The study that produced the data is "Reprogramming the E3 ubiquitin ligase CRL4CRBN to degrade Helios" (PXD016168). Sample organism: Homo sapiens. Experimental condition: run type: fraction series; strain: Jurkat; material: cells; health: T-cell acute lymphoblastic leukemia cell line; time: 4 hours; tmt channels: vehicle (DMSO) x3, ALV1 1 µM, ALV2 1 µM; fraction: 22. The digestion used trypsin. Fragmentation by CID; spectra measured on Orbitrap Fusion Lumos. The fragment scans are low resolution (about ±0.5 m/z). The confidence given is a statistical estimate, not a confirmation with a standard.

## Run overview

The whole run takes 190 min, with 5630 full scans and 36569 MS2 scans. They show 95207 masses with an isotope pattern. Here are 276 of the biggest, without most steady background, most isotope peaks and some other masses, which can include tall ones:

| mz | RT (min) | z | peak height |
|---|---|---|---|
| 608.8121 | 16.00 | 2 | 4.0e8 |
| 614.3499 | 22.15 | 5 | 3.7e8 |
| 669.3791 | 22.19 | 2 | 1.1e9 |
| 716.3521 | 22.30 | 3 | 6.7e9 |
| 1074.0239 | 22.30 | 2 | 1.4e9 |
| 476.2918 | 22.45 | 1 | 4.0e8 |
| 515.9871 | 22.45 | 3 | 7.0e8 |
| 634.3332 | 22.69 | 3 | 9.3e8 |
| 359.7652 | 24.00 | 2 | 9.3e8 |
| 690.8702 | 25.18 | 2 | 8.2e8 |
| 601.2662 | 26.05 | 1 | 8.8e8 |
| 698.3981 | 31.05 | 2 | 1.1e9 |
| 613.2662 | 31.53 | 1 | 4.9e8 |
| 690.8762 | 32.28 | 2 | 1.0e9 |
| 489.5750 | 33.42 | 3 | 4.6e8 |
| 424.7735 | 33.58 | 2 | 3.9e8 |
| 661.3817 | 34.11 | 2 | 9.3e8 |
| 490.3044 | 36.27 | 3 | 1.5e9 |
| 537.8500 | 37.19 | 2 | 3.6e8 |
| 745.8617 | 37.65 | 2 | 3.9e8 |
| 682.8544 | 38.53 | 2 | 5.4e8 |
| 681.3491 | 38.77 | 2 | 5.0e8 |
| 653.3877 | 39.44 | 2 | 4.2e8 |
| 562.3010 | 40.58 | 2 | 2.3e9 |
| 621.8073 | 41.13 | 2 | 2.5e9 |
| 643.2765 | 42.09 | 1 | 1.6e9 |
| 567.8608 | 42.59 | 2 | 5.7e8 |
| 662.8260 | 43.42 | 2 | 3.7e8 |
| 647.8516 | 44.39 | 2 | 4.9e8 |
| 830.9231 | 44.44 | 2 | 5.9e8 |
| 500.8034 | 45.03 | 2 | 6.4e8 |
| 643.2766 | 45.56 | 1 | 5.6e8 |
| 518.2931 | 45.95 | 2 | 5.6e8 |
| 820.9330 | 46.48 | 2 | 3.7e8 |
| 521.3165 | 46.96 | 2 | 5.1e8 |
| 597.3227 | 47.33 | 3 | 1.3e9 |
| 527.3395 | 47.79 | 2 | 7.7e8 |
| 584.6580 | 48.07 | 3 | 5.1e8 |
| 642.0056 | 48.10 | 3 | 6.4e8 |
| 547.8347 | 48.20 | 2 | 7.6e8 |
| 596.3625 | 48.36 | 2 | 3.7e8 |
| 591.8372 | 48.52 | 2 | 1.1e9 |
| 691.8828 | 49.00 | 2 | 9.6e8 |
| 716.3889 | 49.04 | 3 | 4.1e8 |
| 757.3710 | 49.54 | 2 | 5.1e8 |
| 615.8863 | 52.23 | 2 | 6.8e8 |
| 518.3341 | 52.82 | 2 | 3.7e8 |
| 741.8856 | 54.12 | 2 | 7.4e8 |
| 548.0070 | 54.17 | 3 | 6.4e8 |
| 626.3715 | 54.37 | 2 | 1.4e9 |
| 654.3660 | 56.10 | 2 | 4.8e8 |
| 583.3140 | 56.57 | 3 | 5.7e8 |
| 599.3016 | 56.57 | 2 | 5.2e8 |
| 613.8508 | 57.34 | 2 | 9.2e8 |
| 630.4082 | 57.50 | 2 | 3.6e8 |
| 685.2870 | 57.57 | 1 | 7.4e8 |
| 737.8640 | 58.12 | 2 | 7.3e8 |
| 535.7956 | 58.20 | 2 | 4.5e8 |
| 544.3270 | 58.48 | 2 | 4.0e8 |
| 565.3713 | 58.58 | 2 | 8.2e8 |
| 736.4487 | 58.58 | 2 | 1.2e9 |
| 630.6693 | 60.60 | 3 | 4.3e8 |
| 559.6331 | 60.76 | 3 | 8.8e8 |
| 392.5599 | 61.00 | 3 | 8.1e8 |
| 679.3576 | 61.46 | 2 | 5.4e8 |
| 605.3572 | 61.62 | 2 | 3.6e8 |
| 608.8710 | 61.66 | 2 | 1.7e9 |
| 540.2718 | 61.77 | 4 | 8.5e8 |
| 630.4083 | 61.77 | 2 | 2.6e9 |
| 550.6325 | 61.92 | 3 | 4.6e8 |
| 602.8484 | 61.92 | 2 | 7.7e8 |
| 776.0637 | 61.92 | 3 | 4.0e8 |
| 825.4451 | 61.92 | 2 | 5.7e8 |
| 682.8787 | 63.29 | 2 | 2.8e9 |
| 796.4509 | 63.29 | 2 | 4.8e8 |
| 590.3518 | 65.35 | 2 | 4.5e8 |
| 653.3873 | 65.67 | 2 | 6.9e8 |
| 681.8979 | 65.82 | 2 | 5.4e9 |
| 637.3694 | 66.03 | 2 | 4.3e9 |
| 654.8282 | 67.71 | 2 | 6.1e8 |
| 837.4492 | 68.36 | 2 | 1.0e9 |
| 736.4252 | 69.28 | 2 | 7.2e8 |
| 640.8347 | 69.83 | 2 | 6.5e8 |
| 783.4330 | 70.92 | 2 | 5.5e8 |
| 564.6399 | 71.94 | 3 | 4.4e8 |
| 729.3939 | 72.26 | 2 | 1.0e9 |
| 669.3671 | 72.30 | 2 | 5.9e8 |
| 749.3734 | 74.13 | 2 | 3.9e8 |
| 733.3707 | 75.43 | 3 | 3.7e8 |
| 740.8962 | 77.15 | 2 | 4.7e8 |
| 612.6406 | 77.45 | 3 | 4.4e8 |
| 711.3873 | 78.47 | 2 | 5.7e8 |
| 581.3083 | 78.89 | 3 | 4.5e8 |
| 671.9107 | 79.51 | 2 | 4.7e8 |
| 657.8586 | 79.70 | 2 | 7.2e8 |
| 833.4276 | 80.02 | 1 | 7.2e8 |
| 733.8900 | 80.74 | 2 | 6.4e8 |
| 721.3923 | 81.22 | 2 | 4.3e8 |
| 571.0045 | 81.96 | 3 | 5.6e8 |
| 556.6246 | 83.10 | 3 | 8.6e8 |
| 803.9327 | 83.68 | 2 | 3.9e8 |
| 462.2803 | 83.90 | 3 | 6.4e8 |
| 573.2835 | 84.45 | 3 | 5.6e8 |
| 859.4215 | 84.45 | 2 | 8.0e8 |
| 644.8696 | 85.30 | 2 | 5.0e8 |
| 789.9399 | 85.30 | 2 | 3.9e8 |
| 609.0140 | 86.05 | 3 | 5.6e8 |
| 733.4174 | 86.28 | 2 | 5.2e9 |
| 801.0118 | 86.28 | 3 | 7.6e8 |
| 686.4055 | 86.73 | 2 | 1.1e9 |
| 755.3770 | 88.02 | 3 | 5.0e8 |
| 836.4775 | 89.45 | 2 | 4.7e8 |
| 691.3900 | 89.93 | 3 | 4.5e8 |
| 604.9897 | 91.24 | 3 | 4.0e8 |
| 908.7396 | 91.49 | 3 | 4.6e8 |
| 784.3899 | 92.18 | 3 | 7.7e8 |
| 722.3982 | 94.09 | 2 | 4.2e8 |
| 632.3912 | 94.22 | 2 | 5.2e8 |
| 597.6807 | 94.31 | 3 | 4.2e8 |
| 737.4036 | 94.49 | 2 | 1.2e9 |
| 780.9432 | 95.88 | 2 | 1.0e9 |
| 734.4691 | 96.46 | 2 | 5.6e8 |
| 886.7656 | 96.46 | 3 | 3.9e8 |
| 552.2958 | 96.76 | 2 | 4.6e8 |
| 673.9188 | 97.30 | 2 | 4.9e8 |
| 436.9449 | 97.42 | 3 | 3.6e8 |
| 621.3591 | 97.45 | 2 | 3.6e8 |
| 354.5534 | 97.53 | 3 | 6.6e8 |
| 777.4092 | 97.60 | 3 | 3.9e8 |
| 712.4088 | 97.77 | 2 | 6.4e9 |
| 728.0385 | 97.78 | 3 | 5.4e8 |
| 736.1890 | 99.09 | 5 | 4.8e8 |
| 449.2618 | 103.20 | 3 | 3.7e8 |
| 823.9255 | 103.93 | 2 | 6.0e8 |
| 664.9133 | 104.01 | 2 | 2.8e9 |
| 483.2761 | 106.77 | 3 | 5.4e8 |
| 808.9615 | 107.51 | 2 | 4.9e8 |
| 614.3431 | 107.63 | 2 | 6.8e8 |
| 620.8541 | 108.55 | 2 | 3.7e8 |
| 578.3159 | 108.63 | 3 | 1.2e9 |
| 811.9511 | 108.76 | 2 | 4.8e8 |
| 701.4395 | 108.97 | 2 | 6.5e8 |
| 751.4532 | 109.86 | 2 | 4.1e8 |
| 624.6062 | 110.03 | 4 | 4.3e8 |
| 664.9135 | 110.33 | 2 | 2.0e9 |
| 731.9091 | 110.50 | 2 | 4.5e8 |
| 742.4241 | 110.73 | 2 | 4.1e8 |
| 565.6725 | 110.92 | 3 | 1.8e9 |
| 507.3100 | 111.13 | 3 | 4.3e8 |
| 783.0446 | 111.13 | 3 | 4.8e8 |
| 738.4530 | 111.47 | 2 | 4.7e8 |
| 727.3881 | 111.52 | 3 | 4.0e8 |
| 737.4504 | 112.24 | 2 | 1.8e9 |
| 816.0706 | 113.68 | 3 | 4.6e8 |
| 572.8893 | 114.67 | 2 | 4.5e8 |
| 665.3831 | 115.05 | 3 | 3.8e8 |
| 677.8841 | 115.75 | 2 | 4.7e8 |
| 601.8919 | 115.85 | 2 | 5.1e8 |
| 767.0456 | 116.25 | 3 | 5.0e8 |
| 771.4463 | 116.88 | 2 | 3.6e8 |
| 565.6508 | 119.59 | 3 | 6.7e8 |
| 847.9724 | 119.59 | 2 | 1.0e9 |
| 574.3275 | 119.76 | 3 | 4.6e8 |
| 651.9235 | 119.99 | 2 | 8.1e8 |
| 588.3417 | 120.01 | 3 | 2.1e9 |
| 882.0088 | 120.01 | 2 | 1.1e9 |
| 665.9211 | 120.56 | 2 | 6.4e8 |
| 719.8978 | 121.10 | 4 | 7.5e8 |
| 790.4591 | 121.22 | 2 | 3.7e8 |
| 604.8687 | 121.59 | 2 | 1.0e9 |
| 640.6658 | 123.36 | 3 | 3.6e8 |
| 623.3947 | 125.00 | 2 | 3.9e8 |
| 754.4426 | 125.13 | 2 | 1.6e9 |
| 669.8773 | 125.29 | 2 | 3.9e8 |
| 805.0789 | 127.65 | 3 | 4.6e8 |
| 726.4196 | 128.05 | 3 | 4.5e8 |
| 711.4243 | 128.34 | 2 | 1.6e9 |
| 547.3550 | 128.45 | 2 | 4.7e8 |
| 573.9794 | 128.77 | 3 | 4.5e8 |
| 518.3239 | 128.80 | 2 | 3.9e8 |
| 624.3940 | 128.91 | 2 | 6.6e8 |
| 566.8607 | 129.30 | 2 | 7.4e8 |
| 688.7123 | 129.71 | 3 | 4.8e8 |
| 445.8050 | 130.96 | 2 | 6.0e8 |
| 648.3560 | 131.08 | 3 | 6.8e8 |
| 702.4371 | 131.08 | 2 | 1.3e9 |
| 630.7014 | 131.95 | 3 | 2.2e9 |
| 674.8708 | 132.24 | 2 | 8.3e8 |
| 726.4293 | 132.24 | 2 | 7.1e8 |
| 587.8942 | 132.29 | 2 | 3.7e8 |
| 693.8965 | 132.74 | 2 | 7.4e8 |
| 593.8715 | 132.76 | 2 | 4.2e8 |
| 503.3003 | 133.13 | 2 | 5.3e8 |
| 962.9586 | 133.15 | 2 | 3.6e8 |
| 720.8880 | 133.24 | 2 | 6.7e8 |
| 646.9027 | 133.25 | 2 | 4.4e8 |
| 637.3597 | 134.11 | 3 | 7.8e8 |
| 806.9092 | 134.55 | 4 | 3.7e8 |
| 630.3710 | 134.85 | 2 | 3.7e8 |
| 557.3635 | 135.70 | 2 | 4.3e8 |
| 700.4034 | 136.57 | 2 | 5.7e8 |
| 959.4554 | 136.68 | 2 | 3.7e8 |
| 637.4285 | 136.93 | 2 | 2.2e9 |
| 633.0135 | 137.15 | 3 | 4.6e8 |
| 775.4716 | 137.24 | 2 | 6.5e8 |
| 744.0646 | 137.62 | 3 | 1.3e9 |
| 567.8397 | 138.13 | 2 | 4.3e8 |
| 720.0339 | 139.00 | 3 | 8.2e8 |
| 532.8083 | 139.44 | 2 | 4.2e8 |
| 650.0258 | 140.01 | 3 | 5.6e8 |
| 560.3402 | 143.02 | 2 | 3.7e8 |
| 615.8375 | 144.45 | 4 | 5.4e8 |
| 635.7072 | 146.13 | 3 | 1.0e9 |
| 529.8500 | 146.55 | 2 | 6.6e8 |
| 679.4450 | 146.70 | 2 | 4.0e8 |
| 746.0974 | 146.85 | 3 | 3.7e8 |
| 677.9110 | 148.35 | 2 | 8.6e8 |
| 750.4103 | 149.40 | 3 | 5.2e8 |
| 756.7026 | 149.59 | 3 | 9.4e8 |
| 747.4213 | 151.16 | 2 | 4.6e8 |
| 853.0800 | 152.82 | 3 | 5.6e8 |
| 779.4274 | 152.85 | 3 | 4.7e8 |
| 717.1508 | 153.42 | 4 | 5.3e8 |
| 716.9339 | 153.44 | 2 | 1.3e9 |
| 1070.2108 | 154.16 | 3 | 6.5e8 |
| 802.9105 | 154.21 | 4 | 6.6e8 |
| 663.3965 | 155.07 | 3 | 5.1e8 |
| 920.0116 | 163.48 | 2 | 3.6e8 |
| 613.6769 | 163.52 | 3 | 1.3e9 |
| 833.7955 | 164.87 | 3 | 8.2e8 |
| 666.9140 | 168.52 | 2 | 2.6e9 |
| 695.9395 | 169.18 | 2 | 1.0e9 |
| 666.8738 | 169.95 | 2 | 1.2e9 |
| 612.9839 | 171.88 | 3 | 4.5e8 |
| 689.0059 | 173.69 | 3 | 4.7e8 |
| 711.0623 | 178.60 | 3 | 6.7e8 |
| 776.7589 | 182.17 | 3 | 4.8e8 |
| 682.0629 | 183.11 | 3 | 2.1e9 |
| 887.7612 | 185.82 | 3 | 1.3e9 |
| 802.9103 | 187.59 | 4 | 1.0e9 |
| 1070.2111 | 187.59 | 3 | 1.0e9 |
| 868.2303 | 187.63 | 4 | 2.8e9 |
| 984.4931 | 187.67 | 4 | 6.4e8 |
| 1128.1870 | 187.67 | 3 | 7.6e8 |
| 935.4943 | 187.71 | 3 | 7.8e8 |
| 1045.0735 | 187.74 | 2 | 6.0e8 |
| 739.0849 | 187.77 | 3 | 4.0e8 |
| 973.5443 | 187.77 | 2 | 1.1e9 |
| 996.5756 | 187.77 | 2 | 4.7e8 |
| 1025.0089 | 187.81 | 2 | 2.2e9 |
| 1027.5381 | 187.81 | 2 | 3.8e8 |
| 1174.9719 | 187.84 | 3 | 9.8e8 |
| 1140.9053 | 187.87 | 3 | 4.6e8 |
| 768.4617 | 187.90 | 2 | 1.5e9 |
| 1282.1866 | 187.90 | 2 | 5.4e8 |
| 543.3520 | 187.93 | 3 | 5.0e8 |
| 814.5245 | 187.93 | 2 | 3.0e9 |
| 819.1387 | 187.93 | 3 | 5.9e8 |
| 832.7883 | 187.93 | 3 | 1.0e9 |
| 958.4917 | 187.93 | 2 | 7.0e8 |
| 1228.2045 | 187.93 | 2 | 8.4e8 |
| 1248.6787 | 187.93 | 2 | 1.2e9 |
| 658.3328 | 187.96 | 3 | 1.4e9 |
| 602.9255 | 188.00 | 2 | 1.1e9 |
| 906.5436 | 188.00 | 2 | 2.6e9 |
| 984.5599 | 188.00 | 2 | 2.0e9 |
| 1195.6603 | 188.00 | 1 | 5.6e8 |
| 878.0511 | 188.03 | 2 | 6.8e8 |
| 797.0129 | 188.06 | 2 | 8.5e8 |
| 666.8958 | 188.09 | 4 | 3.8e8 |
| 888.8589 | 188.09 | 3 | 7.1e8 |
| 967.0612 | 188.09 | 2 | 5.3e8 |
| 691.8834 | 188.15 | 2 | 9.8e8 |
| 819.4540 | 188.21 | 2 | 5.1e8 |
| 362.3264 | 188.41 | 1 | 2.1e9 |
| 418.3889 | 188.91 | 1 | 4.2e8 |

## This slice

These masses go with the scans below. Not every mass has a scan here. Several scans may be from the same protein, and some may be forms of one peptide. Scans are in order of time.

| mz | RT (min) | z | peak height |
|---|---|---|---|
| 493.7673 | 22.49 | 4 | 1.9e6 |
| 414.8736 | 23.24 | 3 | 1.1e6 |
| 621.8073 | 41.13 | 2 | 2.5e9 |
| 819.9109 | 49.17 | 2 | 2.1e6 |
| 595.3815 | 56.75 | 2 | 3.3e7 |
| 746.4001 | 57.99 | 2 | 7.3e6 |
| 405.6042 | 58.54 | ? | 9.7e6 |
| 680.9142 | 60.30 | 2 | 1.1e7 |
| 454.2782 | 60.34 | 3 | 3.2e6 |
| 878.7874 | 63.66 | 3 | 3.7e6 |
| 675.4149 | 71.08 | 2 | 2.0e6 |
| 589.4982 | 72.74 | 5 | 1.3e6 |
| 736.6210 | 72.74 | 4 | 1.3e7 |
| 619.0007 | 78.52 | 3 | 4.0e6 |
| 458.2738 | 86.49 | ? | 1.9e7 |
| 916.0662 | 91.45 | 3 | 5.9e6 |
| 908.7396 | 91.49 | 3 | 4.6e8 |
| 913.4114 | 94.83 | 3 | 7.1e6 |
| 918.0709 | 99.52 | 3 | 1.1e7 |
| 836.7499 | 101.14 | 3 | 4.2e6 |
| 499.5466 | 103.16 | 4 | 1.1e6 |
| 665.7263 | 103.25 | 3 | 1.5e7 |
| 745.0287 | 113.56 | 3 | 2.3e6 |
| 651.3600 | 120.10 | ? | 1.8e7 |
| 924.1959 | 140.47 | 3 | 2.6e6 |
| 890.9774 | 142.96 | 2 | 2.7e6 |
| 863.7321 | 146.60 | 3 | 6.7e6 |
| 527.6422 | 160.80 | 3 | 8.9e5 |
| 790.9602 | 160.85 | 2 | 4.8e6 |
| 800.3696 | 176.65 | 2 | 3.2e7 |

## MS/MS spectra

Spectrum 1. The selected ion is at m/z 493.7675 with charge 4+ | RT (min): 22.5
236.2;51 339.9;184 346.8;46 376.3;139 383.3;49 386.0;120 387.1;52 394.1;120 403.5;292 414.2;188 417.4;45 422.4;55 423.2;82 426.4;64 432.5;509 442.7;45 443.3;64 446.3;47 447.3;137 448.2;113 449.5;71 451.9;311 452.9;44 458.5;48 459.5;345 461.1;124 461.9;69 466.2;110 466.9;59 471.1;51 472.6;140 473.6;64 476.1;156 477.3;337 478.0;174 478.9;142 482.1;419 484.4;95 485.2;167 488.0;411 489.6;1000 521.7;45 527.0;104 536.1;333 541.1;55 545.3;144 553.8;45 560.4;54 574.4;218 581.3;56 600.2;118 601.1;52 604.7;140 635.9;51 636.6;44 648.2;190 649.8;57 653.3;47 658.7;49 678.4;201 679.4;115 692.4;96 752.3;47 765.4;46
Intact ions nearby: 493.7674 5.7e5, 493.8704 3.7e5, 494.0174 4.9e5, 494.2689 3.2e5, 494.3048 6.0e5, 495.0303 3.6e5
Candidates, best first:
- [TMT6plex]-K[TMT6plex]GEEPAHSPVFC[Carbamidomethyl]R: highly likely
From: Probable JmjC domain-containing histone demethylation protein 2C (JMJD1C, Q15652)
Assignments: y3 at 482.1, y4 at 581.3, y5 at 678.4, y5++ at 339.9, y6 at 765.4, y6++ at 383.3, b7++ at 604.7, b7+++ at 403.5, b8++ at 648.2, b8+++ at 432.5, y7++ or b4++ at 451.9, b6-H2O++ or y9-H2O++ at 527.0, b6++ or y9++ at 536.1, y10++ or b12+++ at 600.2, p-H2O++++ at 489.6, y5 13C at 679.4

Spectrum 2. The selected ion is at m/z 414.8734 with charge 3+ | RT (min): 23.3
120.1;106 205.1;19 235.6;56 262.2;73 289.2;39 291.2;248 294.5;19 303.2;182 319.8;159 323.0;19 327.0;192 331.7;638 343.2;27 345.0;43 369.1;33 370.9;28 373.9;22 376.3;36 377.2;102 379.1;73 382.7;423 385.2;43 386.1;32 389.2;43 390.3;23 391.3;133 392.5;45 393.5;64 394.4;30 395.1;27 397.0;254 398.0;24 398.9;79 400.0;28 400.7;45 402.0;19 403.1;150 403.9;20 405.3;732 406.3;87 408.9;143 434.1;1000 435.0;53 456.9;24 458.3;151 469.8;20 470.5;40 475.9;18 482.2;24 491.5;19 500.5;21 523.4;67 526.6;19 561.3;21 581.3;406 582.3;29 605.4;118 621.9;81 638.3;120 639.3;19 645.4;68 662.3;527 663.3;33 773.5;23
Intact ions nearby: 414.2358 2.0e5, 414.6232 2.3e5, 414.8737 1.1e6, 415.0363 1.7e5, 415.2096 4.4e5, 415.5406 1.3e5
Candidates, best first:
- [TMT6plex]-GGNFGFGDSR: almost certain
From: Heterogeneous nuclear ribonucleoproteins A2/B1 (HNRNPA2B1, P22626)
Assignments: y2 at 262.2, y3 at 377.2, y4 at 434.1, y5 at 581.3, y5++ at 291.2, y6 at 638.3, y6++ at 319.8, b3 at 458.3, b4 at 605.4, b4++ at 303.2, b5 at 662.3, b5++ at 331.7, b6++ at 405.3, b5-NH3 at 645.4, p-H2O+++ at 408.9, imm F at 120.1, y4 13C at 435.0, y5 13C at 582.3, y6 13C at 639.3, b5 13C at 663.3

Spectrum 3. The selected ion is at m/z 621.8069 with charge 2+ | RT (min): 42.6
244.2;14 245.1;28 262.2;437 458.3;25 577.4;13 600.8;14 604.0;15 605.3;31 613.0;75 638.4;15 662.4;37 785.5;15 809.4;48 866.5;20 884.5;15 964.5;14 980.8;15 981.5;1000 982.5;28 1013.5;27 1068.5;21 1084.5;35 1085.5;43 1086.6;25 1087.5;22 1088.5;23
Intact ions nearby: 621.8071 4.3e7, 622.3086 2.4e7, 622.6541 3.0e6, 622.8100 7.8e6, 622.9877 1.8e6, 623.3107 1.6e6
The same neutral mass as scan 2, at another charge, but 19 min later. Recurring here: that scan's b3, b4, b5 and y2.
Candidates, best first:
- [TMT6plex]-GGNFGFGDSR: almost certain
From: Heterogeneous nuclear ribonucleoproteins A2/B1 (HNRNPA2B1, P22626)
Assignments: y2 at 262.2, b3 at 458.3, b4 at 605.3, b5 at 662.4, b6 at 809.4, b7 at 866.5, b8 at 981.5, b9 at 1068.5, y2-H2O at 244.2, y2-NH3 at 245.1, b8-NH3 at 964.5, p-H2O++ at 613.0, b8 13C at 982.5

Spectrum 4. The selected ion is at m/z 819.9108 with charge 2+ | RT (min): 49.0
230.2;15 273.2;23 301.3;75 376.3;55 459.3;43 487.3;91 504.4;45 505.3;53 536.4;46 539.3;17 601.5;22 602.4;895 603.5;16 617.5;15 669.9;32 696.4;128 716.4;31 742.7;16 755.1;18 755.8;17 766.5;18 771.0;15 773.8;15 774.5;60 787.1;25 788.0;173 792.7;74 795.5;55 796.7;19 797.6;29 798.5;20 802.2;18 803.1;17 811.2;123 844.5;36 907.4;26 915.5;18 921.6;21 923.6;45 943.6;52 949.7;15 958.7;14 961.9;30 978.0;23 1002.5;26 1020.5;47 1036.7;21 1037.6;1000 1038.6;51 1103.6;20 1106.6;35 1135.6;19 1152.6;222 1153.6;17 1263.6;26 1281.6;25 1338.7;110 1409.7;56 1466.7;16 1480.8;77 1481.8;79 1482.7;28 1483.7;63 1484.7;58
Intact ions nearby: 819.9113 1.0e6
Candidates, best first:
- [TMT6plex]-AWN[Deamidated]NQVC[Carbamidomethyl]C[Carbamidomethyl]K[TMT6plex]: more likely than not
- [TMT6plex]-AWNN[Deamidated]QVC[Carbamidomethyl]C[Carbamidomethyl]K[TMT6plex]: less likely
Localization is not certain.
From: Host cell factor 1 (HCFC1, P51610)
Assignments (best match): y1 at 376.3, y2 at 536.4, y3 at 696.4, y4 at 795.5, y5 at 923.6, y6 at 1037.6, y7 at 1152.6, y8 at 1338.7, y8++ at 669.9, b1 at 301.3, b2 at 487.3, b3 at 602.4, b4 at 716.4, b5 at 844.5, b6 at 943.6, b7 at 1103.6, b8 at 1263.6, y6-NH3 at 1020.5, a1 at 273.2, a2 at 459.3, p-H2O++ at 811.2, b3 13C at 603.5, y6 13C at 1038.6, y7 13C at 1153.6

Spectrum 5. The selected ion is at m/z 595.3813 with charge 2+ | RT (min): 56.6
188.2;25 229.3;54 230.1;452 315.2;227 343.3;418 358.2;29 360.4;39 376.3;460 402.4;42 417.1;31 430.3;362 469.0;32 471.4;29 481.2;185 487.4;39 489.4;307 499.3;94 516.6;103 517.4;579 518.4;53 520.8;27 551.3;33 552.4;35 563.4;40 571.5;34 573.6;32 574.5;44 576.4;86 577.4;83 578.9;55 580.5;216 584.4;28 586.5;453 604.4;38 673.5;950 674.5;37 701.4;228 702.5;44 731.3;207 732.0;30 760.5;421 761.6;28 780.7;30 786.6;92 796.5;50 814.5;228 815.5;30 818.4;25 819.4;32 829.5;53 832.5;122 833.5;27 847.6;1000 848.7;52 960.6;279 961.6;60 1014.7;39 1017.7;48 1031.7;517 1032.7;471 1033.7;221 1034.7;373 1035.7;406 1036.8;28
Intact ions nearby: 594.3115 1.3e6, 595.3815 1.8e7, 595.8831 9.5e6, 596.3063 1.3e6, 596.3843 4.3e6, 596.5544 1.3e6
Candidates, best first:
- [TMT6plex]-LSSPSIK[TMT6plex]: highly likely
From: Host cell factor 1 (HCFC1, P51610)
Assignments: y1 at 376.3, y3 at 576.4, y4 at 673.5, y5 at 760.5, y6 at 847.6, b1 at 343.3, b2 at 430.3, b3 at 517.4, b5 at 701.4, b6 at 814.5, y2-H2O at 471.4, y6-H2O at 829.5, b3-H2O at 499.3, b6-H2O at 796.5, a1 at 315.2, a2 at 402.4, a6 at 786.6, y2 or a3 at 489.4, p-H2O++ at 586.5, b3 13C at 518.4, y4 13C at 674.5, b5 13C at 702.5, y5 13C at 761.6, b6 13C at 815.5, y6 13C at 848.7

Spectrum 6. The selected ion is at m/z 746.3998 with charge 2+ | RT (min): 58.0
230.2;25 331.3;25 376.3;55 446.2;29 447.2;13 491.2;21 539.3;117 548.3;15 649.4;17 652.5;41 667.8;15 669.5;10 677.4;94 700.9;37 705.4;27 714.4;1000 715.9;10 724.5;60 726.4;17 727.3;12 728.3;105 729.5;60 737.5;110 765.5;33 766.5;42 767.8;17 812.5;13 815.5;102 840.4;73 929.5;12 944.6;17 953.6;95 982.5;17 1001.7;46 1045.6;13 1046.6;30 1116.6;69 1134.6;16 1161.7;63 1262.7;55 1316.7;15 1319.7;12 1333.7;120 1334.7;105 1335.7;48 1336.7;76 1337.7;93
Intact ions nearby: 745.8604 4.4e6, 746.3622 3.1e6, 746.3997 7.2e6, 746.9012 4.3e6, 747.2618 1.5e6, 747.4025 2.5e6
Candidates, best first:
- [TMT6plex]-TC[Carbamidomethyl]GEYIYK[TMT6plex]: almost certain
From: Splicing factor YJU2 (YJU2, Q9BW85)
Assignments: y1 at 376.3, y2 at 539.3, y3 at 652.5, y4 at 815.5, y6 at 1001.7, y7 at 1161.7, b1 at 331.3, b2 at 491.2, b3 at 548.3, b4 at 677.4, b5 at 840.4, b6 at 953.6, b7 at 1116.6, p-H2O++ at 737.5

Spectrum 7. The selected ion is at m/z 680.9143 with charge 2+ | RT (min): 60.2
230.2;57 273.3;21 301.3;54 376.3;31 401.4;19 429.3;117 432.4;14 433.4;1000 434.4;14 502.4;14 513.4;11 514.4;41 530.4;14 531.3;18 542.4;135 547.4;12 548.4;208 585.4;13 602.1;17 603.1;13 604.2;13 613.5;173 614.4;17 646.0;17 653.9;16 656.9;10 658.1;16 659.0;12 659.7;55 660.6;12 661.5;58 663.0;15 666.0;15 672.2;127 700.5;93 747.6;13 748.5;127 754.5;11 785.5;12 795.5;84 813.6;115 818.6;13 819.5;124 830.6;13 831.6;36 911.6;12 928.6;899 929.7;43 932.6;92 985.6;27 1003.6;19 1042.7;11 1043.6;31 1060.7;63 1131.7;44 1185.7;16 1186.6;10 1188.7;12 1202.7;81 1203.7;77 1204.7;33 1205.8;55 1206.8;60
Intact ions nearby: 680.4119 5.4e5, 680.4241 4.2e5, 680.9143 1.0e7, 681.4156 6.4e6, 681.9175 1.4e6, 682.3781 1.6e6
Candidates, best first:
- [TMT6plex]-AQLASLN[Deamidated]GK[TMT6plex]: almost certain
From: Deoxycytidine kinase (DCK, P27707)
Assignments: y1 at 376.3, y2 at 433.4, y3 at 548.4, y4 at 661.5, y5 at 748.5, y6 at 819.5, y7 at 932.6, y8 at 1060.7, b1 at 301.3, b2 at 429.3, b3 at 542.4, b4 at 613.5, b5 at 700.5, b6 at 813.6, b7 at 928.6, b8 at 985.6, y8-NH3 at 1043.6, b6-H2O at 795.5, a1 at 273.3, a3 at 514.4, p-H2O++ at 672.2, y2 13C at 434.4, b4 13C at 614.4, b7 13C at 929.7

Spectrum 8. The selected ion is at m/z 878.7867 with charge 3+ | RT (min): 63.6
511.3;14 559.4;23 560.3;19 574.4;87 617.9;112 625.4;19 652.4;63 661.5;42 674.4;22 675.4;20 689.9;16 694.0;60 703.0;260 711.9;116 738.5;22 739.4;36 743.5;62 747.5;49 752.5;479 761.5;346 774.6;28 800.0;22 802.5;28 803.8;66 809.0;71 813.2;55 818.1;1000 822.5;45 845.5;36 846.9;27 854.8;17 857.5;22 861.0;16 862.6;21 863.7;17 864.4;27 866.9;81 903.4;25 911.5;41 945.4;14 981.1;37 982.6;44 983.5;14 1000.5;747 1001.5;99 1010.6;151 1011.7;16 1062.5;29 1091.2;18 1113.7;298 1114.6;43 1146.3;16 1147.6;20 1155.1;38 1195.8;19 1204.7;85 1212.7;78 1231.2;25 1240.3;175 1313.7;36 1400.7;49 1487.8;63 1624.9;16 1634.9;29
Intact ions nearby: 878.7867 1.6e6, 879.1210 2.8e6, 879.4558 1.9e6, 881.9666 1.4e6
Candidates, best first:
- [TMT6plex]-SNQPSPAVHSSTVIPTGAYGQVAH: almost certain
From: Protein TANC2 (TANC2, Q9HCD6)
Assignments: y5 at 511.3, y6 at 674.4, y8 at 802.5, y9 at 903.4, y10 at 1000.5, y11 at 1113.7, y12 at 1212.7, y13 at 1313.7, y14 at 1400.7, y15 at 1487.8, y16 at 1624.9, y16++ at 813.2, y17++ at 862.6, b3 at 559.4, b5 at 743.5, b7 at 911.5, b8 at 1010.6, b9 at 1147.6, b9++ at 574.4, b10++ at 617.9, b11++ at 661.5, b12++ at 711.9, b13++ at 761.5, b14 at 1634.9, b14++ at 818.1, b15++ at 866.9, b19++ at 1062.5, b21++ at 1155.1, b22++ at 1204.7, b23++ at 1240.3, b6-H2O at 822.5, b12-H2O++ at 703.0, b13-H2O++ at 752.5, b14-H2O++ at 809.0, b15-H2O++ at 857.5, b23-H2O++ at 1231.2, y10 13C at 1001.5, b8 13C at 1011.7, y11 13C at 1114.6

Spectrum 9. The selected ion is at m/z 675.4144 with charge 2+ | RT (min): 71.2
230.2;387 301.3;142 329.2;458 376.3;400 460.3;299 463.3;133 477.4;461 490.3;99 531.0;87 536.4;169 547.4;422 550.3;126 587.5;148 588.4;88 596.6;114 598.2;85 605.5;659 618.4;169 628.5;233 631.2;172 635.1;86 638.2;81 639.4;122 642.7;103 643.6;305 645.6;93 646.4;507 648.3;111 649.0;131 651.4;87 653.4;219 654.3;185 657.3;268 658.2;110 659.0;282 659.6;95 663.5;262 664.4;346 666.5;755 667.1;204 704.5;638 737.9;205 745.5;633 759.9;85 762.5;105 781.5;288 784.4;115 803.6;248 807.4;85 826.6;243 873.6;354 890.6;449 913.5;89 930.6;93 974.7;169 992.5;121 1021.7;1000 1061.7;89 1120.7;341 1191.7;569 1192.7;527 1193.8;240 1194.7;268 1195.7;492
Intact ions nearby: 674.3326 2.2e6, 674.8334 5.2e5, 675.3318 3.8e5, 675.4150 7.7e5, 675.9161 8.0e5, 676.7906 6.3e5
Candidates, best first:
- [TMT6plex]-VMSVVQTK[TMT6plex]: almost certain
From: Host cell factor 1 (HCFC1, P51610)
Assignments: y1 at 376.3, y2 at 477.4, y3 at 605.5, y4 at 704.5, y5 at 803.6, y6 at 890.6, y7 at 1021.7, b1 at 329.2, b2 at 460.3, b3 at 547.4, b4 at 646.4, b5 at 745.5, b6 at 873.6, b7 at 974.7, y3-H2O at 587.5, a1 at 301.3, a4 at 618.4, p-H2O++ at 666.5

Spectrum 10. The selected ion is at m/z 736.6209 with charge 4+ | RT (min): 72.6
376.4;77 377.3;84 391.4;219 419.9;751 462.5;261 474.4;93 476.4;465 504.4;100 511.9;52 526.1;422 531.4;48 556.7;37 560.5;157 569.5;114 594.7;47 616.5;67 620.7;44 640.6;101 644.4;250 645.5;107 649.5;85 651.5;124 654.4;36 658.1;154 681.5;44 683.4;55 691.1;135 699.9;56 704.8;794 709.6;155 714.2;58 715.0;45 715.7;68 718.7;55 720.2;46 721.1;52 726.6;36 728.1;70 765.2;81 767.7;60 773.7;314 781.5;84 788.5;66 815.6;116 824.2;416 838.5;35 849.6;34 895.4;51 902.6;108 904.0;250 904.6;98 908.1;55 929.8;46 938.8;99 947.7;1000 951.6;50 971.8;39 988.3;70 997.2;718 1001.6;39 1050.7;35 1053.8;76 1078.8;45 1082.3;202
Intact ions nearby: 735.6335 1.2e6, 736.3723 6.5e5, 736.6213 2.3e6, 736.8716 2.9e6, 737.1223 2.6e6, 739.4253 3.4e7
Candidates, best first:
- [TMT6plex]-EDGLHGIVSC[Carbamidomethyl]TAC[Carbamidomethyl]GQQVNHFQK[TMT6plex]: almost certain
From: Transcriptional regulator ATRX (ATRX, P46100)
Assignments: y1 at 376.4, y2 at 504.4, y3 at 651.5, y4 at 788.5, y5 at 902.6, y6 at 1001.6, y9++ at 658.1, y11++ at 773.7, y12++ at 824.2, y13++ at 904.0, y14++ at 947.7, y15++ at 997.2, y16++ at 1053.8, y17++ at 1082.3, b2 at 474.4, b3 at 531.4, b4 at 644.4, b5 at 781.5, b5++ at 391.4, b6 at 838.5, b6++ at 419.9, b7 at 951.6, b7++ at 476.4, b8 at 1050.7, b8++ at 526.1, b9++ at 569.5, b10++ at 649.5, b11++ at 699.9, b13++ at 815.6, b15++ at 908.1, b11-H2O++ at 691.1, b19+++ or y11-NH3++ at 765.2, b4 13C at 645.5

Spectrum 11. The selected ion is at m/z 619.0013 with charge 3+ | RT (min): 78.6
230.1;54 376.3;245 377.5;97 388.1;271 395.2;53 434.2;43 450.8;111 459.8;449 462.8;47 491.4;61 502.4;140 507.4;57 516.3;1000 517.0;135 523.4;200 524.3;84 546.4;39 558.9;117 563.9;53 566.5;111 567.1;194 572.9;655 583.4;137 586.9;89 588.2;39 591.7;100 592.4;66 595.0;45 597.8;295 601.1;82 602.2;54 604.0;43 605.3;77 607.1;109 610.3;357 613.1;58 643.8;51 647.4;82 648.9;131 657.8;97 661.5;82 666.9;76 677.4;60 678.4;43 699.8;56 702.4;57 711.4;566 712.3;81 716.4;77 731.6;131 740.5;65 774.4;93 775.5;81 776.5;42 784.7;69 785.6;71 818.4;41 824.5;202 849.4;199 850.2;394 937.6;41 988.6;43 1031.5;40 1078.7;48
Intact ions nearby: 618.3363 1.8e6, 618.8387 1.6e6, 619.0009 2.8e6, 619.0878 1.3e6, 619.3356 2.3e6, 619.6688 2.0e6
Candidates, best first:
- [TMT6plex]-MFGHSEIITSM[Oxidation]K[TMT6plex]: almost certain
From: WD repeat-containing protein 62 (WDR62, O43379)
Assignments: y1 at 376.3, y2 at 523.4, y3 at 610.3, y4 at 711.4, y5 at 824.5, y6 at 937.6, b4 at 702.4, b5++ at 395.2, b6++ at 459.8, b7 at 1031.5, b7++ at 516.3, b8++ at 572.9, b10++ at 666.9, b11++ at 740.5, y3-H2O at 592.4, b6-H2O++ at 450.8, b10-H2O++ at 657.8, b11-H2O++ at 731.6, p-H2O+++ at 613.1, y2 13C at 524.3, y4 13C at 712.3

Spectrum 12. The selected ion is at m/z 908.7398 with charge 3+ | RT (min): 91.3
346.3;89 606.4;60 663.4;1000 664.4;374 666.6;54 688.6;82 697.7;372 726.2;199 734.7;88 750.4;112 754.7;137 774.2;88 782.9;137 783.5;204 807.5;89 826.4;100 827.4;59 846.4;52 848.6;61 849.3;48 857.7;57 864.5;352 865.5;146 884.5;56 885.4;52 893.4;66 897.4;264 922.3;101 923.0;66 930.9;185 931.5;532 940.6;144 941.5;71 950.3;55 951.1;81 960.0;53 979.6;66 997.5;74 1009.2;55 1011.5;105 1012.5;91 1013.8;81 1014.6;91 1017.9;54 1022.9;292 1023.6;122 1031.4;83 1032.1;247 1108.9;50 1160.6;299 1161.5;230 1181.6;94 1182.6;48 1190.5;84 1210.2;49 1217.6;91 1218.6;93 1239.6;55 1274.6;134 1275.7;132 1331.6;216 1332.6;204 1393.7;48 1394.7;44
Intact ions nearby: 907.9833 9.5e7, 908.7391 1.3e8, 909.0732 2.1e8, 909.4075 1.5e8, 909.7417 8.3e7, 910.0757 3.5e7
Candidates, best first:
- [TMT6plex]-GFGDGYNGYGGGPGGGNFGGSPGYGGGR: almost certain
From: Heterogeneous nuclear ribonucleoproteins A2/B1 (HNRNPA2B1, P22626)
Assignments: y4 at 346.3, y8 at 750.4, y9 at 807.5, y11 at 1011.5, y14 at 1239.6, y16 at 1393.7, y16++ at 697.7, y17++ at 726.2, y18++ at 754.7, y19++ at 782.9, b4 at 606.4, b6 at 826.4, b7 at 940.6, b8 at 997.5, b9 at 1160.6, b10 at 1217.6, b11 at 1274.6, b12 at 1331.6, b17++ at 857.7, b18++ at 930.9, b25++ at 1218.6, y10-H2O at 846.4, b17-H2O++ at 848.6, y7 or b5 at 663.4, y10 or y20++ at 864.5, y23++ or b21++ at 1031.4, b6 13C at 827.4, b7 13C at 941.5, b9 13C at 1161.5, b12 13C at 1332.6, y16 13C at 1394.7

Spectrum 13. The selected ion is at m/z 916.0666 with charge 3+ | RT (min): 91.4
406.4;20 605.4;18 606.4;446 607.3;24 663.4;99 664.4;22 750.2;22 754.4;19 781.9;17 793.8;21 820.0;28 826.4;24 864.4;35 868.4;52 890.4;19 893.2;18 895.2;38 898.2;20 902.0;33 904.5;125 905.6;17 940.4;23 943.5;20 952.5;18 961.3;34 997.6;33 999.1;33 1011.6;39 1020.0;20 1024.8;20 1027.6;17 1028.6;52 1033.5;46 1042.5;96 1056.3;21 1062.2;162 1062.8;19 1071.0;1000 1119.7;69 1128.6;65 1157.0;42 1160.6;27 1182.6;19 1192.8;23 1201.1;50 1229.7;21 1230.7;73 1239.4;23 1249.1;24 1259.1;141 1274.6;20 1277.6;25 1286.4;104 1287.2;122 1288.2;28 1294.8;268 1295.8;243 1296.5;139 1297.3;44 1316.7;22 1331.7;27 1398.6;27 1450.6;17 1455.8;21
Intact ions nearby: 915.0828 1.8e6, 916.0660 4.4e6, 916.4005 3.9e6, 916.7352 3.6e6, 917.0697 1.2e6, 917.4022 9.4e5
Candidates, best first: not identified

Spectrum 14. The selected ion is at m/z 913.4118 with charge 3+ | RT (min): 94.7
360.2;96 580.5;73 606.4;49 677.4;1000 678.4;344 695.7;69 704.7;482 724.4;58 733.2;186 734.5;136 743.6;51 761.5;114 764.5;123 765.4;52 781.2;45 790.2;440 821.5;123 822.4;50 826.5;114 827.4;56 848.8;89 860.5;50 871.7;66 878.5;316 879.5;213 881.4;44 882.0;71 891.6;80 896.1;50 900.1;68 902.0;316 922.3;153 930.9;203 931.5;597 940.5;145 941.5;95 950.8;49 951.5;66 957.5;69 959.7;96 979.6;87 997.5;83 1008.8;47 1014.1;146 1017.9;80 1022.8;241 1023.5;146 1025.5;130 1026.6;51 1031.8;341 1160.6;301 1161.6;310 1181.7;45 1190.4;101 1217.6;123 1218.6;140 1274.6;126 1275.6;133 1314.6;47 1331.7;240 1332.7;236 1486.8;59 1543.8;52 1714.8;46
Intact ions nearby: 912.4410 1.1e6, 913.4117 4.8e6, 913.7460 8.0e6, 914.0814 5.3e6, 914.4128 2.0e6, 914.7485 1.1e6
Against scan 12, this peptide measures about 14.02 Da heavier. The peaks in common include scan 12's b7, b8, b9, b10, b11, b12, b18++ and b25++. Moved by the same mass, divided by the ion's charge: that scan's y4 to 360.2, y8 to 764.5, y9 to 821.5, y11 to 1025.5, y16++ to 704.7.
Candidates, best first:
- [TMT6plex]-GFGDGYNGYGGGPGGGNFGGSPGYGGGR[Methyl]: highly likely
From: Heterogeneous nuclear ribonucleoproteins A2/B1 (HNRNPA2B1, P22626)
Assignments: y4 at 360.2, y6 at 580.5, y7 at 677.4, y8 at 764.5, y9 at 821.5, y10 at 878.5, y11 at 1025.5, y16++ at 704.7, y17++ at 733.2, y18++ at 761.5, y19++ at 790.2, y20++ at 871.7, y21++ at 900.1, b4 at 606.4, b6 at 826.5, b7 at 940.5, b8 at 997.5, b9 at 1160.6, b10 at 1217.6, b11 at 1274.6, b12 at 1331.7, b14++ at 743.6, b18++ at 930.9, b19++ at 959.7, b21++ at 1031.8, b24++ at 1190.4, b25++ at 1218.6, b27++ at 1275.6, y10-H2O at 860.5, b12-NH3 at 1314.6, b14-H2O++ at 734.5, y7 13C at 678.4, y8 13C at 765.4, y9 13C at 822.4, b6 13C at 827.4, y10 13C at 879.5, b7 13C at 941.5, y11 13C at 1026.6, b12 13C at 1332.7

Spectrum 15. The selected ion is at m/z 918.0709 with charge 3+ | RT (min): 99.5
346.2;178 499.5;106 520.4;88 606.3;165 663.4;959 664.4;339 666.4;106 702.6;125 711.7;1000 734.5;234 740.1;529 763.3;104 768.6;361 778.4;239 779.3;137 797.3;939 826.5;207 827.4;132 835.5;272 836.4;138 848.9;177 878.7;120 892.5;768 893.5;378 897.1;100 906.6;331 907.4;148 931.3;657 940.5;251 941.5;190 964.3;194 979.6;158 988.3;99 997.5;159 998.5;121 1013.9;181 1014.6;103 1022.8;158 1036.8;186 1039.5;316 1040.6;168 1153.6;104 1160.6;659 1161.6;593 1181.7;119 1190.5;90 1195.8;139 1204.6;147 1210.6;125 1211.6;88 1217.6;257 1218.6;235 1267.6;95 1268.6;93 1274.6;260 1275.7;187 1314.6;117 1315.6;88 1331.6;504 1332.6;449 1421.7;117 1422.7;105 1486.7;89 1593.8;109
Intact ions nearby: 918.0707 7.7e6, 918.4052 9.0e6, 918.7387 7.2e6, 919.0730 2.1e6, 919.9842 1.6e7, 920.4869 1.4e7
Relative to scan 12, the neutral mass is about 27.99 Da heavier. Recurring here: that scan's b7, b8, b9, b10, b11, b12, b18++ and y4. Moved by the same mass: that scan's y8 to 778.4, y9 to 835.5, y11 to 1039.5, y14 to 1267.6, y16 to 1421.7.
Candidates, best first:
- [TMT6plex]-GFGDGYNGYGGGPGGGNFGGS[Formyl]PGYGGGR: highly likely
From: Heterogeneous nuclear ribonucleoproteins A2/B1 (HNRNPA2B1, P22626)
Assignments: y4 at 346.2, y8 at 778.4, y9 at 835.5, y10 at 892.5, y11 at 1039.5, y11++ at 520.4, y12 at 1153.6, y13 at 1210.6, y14 at 1267.6, y16 at 1421.7, y16++ at 711.7, y17++ at 740.1, y18++ at 768.6, y19++ at 797.3, y20++ at 878.7, y21++ at 907.4, y22++ at 964.3, b4 at 606.3, b6 at 826.5, b7 at 940.5, b8 at 997.5, b8++ at 499.5, b9 at 1160.6, b10 at 1217.6, b11 at 1274.6, b12 at 1331.6, b18++ at 931.3, b20++ at 988.3, b12-NH3 at 1314.6, b14-H2O++ at 734.5, y7 or b5 at 663.4, y8 13C at 779.3, b6 13C at 827.4, y9 13C at 836.4, y10 13C at 893.5, b7 13C at 941.5, b8 13C at 998.5, y11 13C at 1040.6, b9 13C at 1161.6, y13 13C at 1211.6, b10 13C at 1218.6, y14 13C at 1268.6, b11 13C at 1275.7, b12-NH3 13C at 1315.6, b12 13C at 1332.6, y16 13C at 1422.7

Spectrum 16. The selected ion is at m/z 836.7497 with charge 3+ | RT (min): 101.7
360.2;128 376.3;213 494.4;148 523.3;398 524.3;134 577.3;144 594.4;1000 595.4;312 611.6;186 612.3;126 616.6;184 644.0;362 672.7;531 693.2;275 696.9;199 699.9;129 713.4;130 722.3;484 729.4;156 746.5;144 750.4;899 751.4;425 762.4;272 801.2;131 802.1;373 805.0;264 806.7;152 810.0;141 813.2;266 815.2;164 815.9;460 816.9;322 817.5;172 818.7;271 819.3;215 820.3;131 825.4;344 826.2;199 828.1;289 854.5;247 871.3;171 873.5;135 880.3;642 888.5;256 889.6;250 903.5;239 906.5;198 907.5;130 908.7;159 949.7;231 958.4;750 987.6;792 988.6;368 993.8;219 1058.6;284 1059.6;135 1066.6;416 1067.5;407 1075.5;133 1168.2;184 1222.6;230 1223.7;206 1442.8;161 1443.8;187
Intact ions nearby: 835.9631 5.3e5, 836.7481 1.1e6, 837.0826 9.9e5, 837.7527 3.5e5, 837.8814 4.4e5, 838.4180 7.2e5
Candidates, best first:
- [TMT6plex]-C[Carbamidomethyl]AGEVAAVANNGVC[Carbamidomethyl]GVGVAYNAR: almost certain
From: Furin (FURIN, P09958)
Assignments: y3 at 360.2, y4 at 523.3, y5 at 594.4, y7 at 750.4, y9 at 906.5, y10 at 1066.6, y12 at 1222.6, y12++ at 612.3, b5 at 746.5, b6 at 817.5, b7 at 888.5, b8 at 987.6, b9 at 1058.6, b11++ at 644.0, b12++ at 672.7, b13 at 1442.8, b13++ at 722.3, b14++ at 802.1, b16++ at 880.3, b17++ at 908.7, b18++ at 958.4, b19++ at 993.8, y5-NH3 at 577.3, y4 13C at 524.3, y5 13C at 595.4, y7 13C at 751.4, y9 13C at 907.5, b8 13C at 988.6, b9 13C at 1059.6, y12 13C at 1223.7

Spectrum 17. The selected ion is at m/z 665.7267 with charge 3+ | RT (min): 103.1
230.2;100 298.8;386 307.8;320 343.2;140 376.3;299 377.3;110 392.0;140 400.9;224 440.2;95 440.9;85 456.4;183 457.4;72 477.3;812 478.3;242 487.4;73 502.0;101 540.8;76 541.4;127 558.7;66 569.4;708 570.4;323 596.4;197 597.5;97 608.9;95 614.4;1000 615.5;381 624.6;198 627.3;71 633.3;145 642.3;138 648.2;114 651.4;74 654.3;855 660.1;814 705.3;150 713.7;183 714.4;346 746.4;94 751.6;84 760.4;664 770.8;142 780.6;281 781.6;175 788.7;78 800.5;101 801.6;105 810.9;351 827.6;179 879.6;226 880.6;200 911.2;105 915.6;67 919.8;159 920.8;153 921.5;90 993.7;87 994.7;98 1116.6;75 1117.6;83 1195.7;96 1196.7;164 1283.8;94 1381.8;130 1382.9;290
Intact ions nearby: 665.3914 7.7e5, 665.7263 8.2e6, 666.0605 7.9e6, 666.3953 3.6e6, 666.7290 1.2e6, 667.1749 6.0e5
Candidates, best first:
- [TMT6plex]-IILPNVNSDSVHTK[TMT6plex]: almost certain
From: Probable JmjC domain-containing histone demethylation protein 2C (JMJD1C, Q15652)
Assignments: y1 at 376.3, y2 at 477.3, y3 at 614.4, y3++ at 307.8, y5 at 800.5, y5++ at 400.9, y6 at 915.6, y7++ at 502.0, y8 at 1116.6, y8++ at 558.7, y12++ at 770.8, b1 at 343.2, b2 at 456.4, b3 at 569.4, b5 at 780.6, b6 at 879.6, b7 at 993.7, b8++ at 540.8, b9 at 1195.7, b11 at 1381.8, b12++ at 760.4, b13++ at 810.9, y3-H2O at 596.4, b13-H2O++ at 801.6, a3 at 541.4, y1 13C at 377.3, b2 13C at 457.4, y2 13C at 478.3, b3 13C at 570.4, y3-H2O 13C at 597.5, y3 13C at 615.5, b5 13C at 781.6

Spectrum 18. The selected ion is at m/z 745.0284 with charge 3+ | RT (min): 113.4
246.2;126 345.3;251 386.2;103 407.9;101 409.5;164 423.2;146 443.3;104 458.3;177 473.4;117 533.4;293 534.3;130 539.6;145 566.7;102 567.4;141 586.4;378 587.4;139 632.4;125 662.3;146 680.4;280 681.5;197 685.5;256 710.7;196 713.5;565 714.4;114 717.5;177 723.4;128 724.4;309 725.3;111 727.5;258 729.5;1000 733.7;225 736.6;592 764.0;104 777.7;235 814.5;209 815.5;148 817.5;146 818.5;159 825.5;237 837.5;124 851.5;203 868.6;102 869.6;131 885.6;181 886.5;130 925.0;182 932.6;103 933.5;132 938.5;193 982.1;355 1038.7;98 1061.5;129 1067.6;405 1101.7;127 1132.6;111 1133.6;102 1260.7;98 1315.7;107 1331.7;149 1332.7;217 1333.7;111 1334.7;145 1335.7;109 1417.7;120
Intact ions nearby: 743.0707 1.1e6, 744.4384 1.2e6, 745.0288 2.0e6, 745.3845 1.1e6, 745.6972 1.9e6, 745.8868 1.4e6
Candidates, best first:
- [TMT6plex]-ALGDVEASEAEDHFFNPR: almost certain
From: WD repeat-containing protein 62 (WDR62, O43379)
Assignments: y3 at 386.2, y4 at 533.4, y5 at 680.4, y6 at 817.5, y7 at 932.6, y8 at 1061.5, y9 at 1132.6, y9++ at 566.7, y12++ at 710.7, b4 at 586.4, b5 at 685.5, b6 at 814.5, b7 at 885.6, b9 at 1101.7, b13++ at 777.7, a3 or b7++ at 443.3, y4 13C at 534.3, b4 13C at 587.4, b7 13C at 886.5

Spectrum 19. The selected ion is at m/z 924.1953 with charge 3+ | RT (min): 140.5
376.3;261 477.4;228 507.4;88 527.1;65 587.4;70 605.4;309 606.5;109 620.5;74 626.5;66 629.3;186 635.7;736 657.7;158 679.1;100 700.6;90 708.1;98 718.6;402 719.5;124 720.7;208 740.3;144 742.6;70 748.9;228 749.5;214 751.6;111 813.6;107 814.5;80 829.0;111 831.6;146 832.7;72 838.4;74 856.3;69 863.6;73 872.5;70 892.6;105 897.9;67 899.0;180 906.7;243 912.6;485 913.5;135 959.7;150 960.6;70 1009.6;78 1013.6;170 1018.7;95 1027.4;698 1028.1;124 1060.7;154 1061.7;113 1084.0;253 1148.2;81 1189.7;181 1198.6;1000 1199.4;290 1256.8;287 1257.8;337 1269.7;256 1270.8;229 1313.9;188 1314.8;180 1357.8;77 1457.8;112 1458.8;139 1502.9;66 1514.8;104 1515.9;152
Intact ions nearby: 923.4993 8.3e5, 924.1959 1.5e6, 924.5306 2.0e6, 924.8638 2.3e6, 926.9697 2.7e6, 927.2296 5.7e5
Candidates, best first:
- [TMT6plex]-PVQTSAVTGQASTGPVTQIIQTK[TMT6plex]: almost certain
From: Host cell factor 1 (HCFC1, P51610)
Assignments: y1 at 376.3, y2 at 477.4, y3 at 605.4, y4 at 718.6, y5 at 831.6, y6 at 959.7, y7 at 1060.7, y9 at 1256.8, y10 at 1313.9, y11++ at 708.1, y12++ at 751.6, b5 at 742.6, b6 at 813.6, b7 at 912.6, b8 at 1013.6, b8++ at 507.4, b11 at 1269.7, b11++ at 635.7, b12++ at 679.1, b13 at 1457.8, b14 at 1514.8, b16++ at 856.3, b17++ at 906.7, b19++ at 1027.4, b20++ at 1084.0, y3-H2O at 587.4, y4-H2O at 700.6, b11-H2O++ at 626.5, b14-H2O++ at 748.9, b10 or b22++ at 1198.6, y3 13C at 606.5, y4 13C at 719.5, y5 13C at 832.7, b7 13C at 913.5, y6 13C at 960.6, y7 13C at 1061.7, b11 13C at 1270.8, y10 13C at 1314.8

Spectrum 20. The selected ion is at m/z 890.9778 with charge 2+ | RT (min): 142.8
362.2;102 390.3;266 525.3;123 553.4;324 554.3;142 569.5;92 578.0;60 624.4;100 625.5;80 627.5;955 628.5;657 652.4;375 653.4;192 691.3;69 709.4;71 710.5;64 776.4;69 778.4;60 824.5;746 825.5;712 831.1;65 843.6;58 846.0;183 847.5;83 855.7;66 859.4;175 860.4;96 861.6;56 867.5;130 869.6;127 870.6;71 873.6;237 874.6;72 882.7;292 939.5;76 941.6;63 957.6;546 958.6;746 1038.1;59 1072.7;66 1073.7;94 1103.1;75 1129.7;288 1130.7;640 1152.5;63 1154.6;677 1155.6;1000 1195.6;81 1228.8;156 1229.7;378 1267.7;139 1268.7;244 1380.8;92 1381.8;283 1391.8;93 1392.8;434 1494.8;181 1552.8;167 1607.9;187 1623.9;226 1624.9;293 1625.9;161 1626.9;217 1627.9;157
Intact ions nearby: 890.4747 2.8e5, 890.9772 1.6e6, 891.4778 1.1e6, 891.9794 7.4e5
Candidates, best first:
- [TMT6plex]-C[Carbamidomethyl]YVGDNTDLIILR: almost certain
From: Adenylosuccinate lyase (ADSL, P30566)
Assignments: y5 at 627.5, y7 at 843.6, y8 at 957.6, y9 at 1072.7, y10 at 1129.7, y11 at 1228.8, y12 at 1391.8, b1 at 390.3, b2 at 553.4, b3 at 652.4, b4 at 709.4, b5 at 824.5, b8 at 1154.6, b9 at 1267.7, b10 at 1380.8, y8-H2O at 939.5, b4-H2O at 691.3, a1 at 362.2, a2 at 525.3, a3 at 624.4, b2 13C at 554.3, b3 13C at 653.4

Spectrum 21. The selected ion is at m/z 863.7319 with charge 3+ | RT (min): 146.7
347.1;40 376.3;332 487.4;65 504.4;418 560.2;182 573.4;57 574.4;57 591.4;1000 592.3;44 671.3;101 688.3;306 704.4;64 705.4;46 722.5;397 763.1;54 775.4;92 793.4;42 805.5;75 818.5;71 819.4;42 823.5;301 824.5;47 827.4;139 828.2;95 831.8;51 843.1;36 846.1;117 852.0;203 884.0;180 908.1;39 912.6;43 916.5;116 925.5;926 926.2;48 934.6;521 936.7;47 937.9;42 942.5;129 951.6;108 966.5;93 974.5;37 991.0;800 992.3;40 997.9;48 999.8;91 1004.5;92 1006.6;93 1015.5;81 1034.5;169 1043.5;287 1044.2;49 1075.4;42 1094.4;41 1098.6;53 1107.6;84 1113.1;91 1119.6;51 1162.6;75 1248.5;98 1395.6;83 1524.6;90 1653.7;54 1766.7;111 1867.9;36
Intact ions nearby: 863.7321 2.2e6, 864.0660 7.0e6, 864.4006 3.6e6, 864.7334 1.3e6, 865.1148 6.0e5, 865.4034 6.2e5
Candidates, best first:
- WC[Carbamidomethyl]NVQSTQDEFEELTMSQK[TMT6plex]: almost certain
From: Deoxycytidine kinase (DCK, P27707)
Assignments: y1 at 376.3, y2 at 504.4, y3 at 591.4, y4 at 722.5, y5 at 823.5, y6 at 936.7, y11++ at 793.4, y13++ at 908.1, y14++ at 951.6, y15++ at 1015.5, b2 at 347.1, b4 at 560.2, b5 at 688.3, b6 at 775.4, b8 at 1004.5, b9 at 1119.6, b10 at 1248.5, b11 at 1395.6, b12 at 1524.6, b13 at 1653.7, b13++ at 827.4, b14 at 1766.7, b14++ at 884.0, b15 at 1867.9, b15++ at 934.6, b16++ at 999.8, b17++ at 1043.5, b18++ at 1107.6, y2-NH3 at 487.4, y3-H2O at 573.4, y4-H2O at 704.4, y5-H2O at 805.5, y14-H2O++ at 942.5, y15-H2O++ at 1006.6, y17-H2O++ at 1113.1, b13-H2O++ at 818.5, b15-H2O++ at 925.5, b16-H2O++ at 991.0, b17-H2O++ at 1034.5, b18-H2O++ at 1098.6, b5-NH3 or y9++ at 671.3, y3 13C at 592.3, y5 13C at 824.5

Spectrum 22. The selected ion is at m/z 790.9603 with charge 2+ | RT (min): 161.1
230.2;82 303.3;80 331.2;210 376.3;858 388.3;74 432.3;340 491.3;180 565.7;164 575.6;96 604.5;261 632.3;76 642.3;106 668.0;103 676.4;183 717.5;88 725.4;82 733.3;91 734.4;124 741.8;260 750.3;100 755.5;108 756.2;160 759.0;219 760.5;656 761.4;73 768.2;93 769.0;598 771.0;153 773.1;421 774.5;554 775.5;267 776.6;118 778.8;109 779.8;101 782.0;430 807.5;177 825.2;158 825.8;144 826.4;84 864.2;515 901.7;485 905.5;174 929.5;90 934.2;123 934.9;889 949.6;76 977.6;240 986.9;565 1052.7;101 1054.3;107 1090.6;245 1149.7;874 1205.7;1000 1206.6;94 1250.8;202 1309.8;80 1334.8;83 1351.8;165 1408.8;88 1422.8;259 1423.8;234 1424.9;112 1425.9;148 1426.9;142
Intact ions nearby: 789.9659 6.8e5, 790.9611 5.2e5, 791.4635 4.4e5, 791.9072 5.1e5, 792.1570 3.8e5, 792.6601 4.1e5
Candidates, best first:
- [TMT6plex]-TTPFMGIIDK[TMT6plex]: almost certain
From: Protein TANC2 (TANC2, Q9HCD6)
Assignments: y1 at 376.3, y2 at 491.3, y3 at 604.5, y4 at 717.5, y5 at 774.5, y6 at 905.5, y7 at 1052.7, y8 at 1149.7, y8++ at 575.6, y9 at 1250.8, b1 at 331.2, b2 at 432.3, b4 at 676.4, b5 at 807.5, b7 at 977.6, b8 at 1090.6, b9 at 1205.7, a1 at 303.3, a7 at 949.6, p-H2O++ at 782.0, y5 13C at 775.5, b9 13C at 1206.6

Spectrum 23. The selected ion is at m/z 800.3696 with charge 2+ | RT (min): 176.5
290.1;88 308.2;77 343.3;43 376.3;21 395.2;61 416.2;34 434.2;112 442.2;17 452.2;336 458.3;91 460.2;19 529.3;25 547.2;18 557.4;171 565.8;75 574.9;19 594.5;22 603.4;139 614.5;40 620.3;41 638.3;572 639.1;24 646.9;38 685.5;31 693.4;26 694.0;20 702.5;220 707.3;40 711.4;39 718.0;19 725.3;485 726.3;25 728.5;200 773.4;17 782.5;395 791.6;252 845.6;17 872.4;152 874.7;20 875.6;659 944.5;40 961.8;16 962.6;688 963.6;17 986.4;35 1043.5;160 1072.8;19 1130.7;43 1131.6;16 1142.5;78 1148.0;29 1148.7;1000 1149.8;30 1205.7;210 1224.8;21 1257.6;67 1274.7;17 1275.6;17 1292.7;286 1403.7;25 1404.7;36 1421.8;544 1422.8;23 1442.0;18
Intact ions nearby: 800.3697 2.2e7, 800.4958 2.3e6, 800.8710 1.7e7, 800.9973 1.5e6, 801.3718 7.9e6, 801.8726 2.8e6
Candidates, best first: unidentified

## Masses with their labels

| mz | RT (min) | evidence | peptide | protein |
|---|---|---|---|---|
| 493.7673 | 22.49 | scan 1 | [TMT6plex]-K[TMT6plex]GEEPAHSPVFC[Carbamidomethyl]R | JMJD1C |
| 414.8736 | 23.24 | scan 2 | [TMT6plex]-GGNFGFGDSR | HNRNPA2B1 |
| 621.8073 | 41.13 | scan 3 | [TMT6plex]-GGNFGFGDSR | HNRNPA2B1 |
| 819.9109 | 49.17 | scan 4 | [TMT6plex]-AWN[Deamidated]NQVC[Carbamidomethyl]C[Carbamidomethyl]K[TMT6plex] (site uncertain) | HCFC1 |
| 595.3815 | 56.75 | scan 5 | [TMT6plex]-LSSPSIK[TMT6plex] | HCFC1 |
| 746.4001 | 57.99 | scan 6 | [TMT6plex]-TC[Carbamidomethyl]GEYIYK[TMT6plex] | YJU2 |
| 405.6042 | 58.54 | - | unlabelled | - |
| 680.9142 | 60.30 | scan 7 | [TMT6plex]-AQLASLN[Deamidated]GK[TMT6plex] | DCK |
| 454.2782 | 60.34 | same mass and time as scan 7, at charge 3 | [TMT6plex]-AQLASLN[Deamidated]GK[TMT6plex] | DCK |
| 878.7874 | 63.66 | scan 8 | [TMT6plex]-SNQPSPAVHSSTVIPTGAYGQVAH | TANC2 |
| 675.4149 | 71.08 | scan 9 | [TMT6plex]-VMSVVQTK[TMT6plex] | HCFC1 |
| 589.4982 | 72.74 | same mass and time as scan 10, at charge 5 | [TMT6plex]-EDGLHGIVSC[Carbamidomethyl]TAC[Carbamidomethyl]GQQVNHFQK[TMT6plex] | ATRX |
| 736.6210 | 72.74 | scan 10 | [TMT6plex]-EDGLHGIVSC[Carbamidomethyl]TAC[Carbamidomethyl]GQQVNHFQK[TMT6plex] | ATRX |
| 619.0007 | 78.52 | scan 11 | [TMT6plex]-MFGHSEIITSM[Oxidation]K[TMT6plex] | WDR62 |
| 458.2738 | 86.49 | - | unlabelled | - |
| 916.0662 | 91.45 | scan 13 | unlabelled | - |
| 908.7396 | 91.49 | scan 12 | [TMT6plex]-GFGDGYNGYGGGPGGGNFGGSPGYGGGR | HNRNPA2B1 |
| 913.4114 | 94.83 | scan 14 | [TMT6plex]-GFGDGYNGYGGGPGGGNFGGSPGYGGGR[Methyl] | HNRNPA2B1 |
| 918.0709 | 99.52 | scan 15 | [TMT6plex]-GFGDGYNGYGGGPGGGNFGGS[Formyl]PGYGGGR | HNRNPA2B1 |
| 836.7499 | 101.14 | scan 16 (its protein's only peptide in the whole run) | [TMT6plex]-C[Carbamidomethyl]AGEVAAVANNGVC[Carbamidomethyl]GVGVAYNAR | FURIN (rests on one peptide) |
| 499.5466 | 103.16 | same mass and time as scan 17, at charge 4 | [TMT6plex]-IILPNVNSDSVHTK[TMT6plex] | JMJD1C |
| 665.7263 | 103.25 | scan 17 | [TMT6plex]-IILPNVNSDSVHTK[TMT6plex] | JMJD1C |
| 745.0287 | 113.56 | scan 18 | [TMT6plex]-ALGDVEASEAEDHFFNPR | WDR62 |
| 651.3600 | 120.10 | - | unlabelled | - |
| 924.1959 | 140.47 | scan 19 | [TMT6plex]-PVQTSAVTGQASTGPVTQIIQTK[TMT6plex] | HCFC1 |
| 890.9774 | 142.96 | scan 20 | [TMT6plex]-C[Carbamidomethyl]YVGDNTDLIILR | ADSL |
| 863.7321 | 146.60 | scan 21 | WC[Carbamidomethyl]NVQSTQDEFEELTMSQK[TMT6plex] | DCK |
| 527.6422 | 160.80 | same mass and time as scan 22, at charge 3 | [TMT6plex]-TTPFMGIIDK[TMT6plex] | TANC2 |
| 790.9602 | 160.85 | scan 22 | [TMT6plex]-TTPFMGIIDK[TMT6plex] | TANC2 |
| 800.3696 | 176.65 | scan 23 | unlabelled | - |

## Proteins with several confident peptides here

- Scans 1 and 17: 2 peptides of Probable JmjC domain-containing histone demethylation protein 2C (JMJD1C, Q15652). These scans cover residues 1354-1367 and 1741-1753 of its 2540 residues.
- Scans 2, 3, 12, 14 and 15: 2 peptides of Heterogeneous nuclear ribonucleoproteins A2/B1 (HNRNPA2B1, P22626). These scans cover residues 204-213 and 239-266 of its 353 residues.
- Scans 4, 5, 9 and 19: 4 peptides of Host cell factor 1 (HCFC1, P51610). These scans cover residues 346-354, 683-713 and 1220-1226 of its 2035 residues.
- Scans 7 and 21: 2 peptides of Deoxycytidine kinase (DCK, P27707). These scans cover residues 58-76 and 107-115 of its 260 residues.
- Scans 8 and 22: 2 peptides of Protein TANC2 (TANC2, Q9HCD6). These scans cover residues 1615-1638 and 1842-1851 of its 1990 residues.
- Scans 11 and 18: 2 peptides of WD repeat-containing protein 62 (WDR62, O43379). These scans cover residues 711-722 and 1074-1091 of its 1518 residues.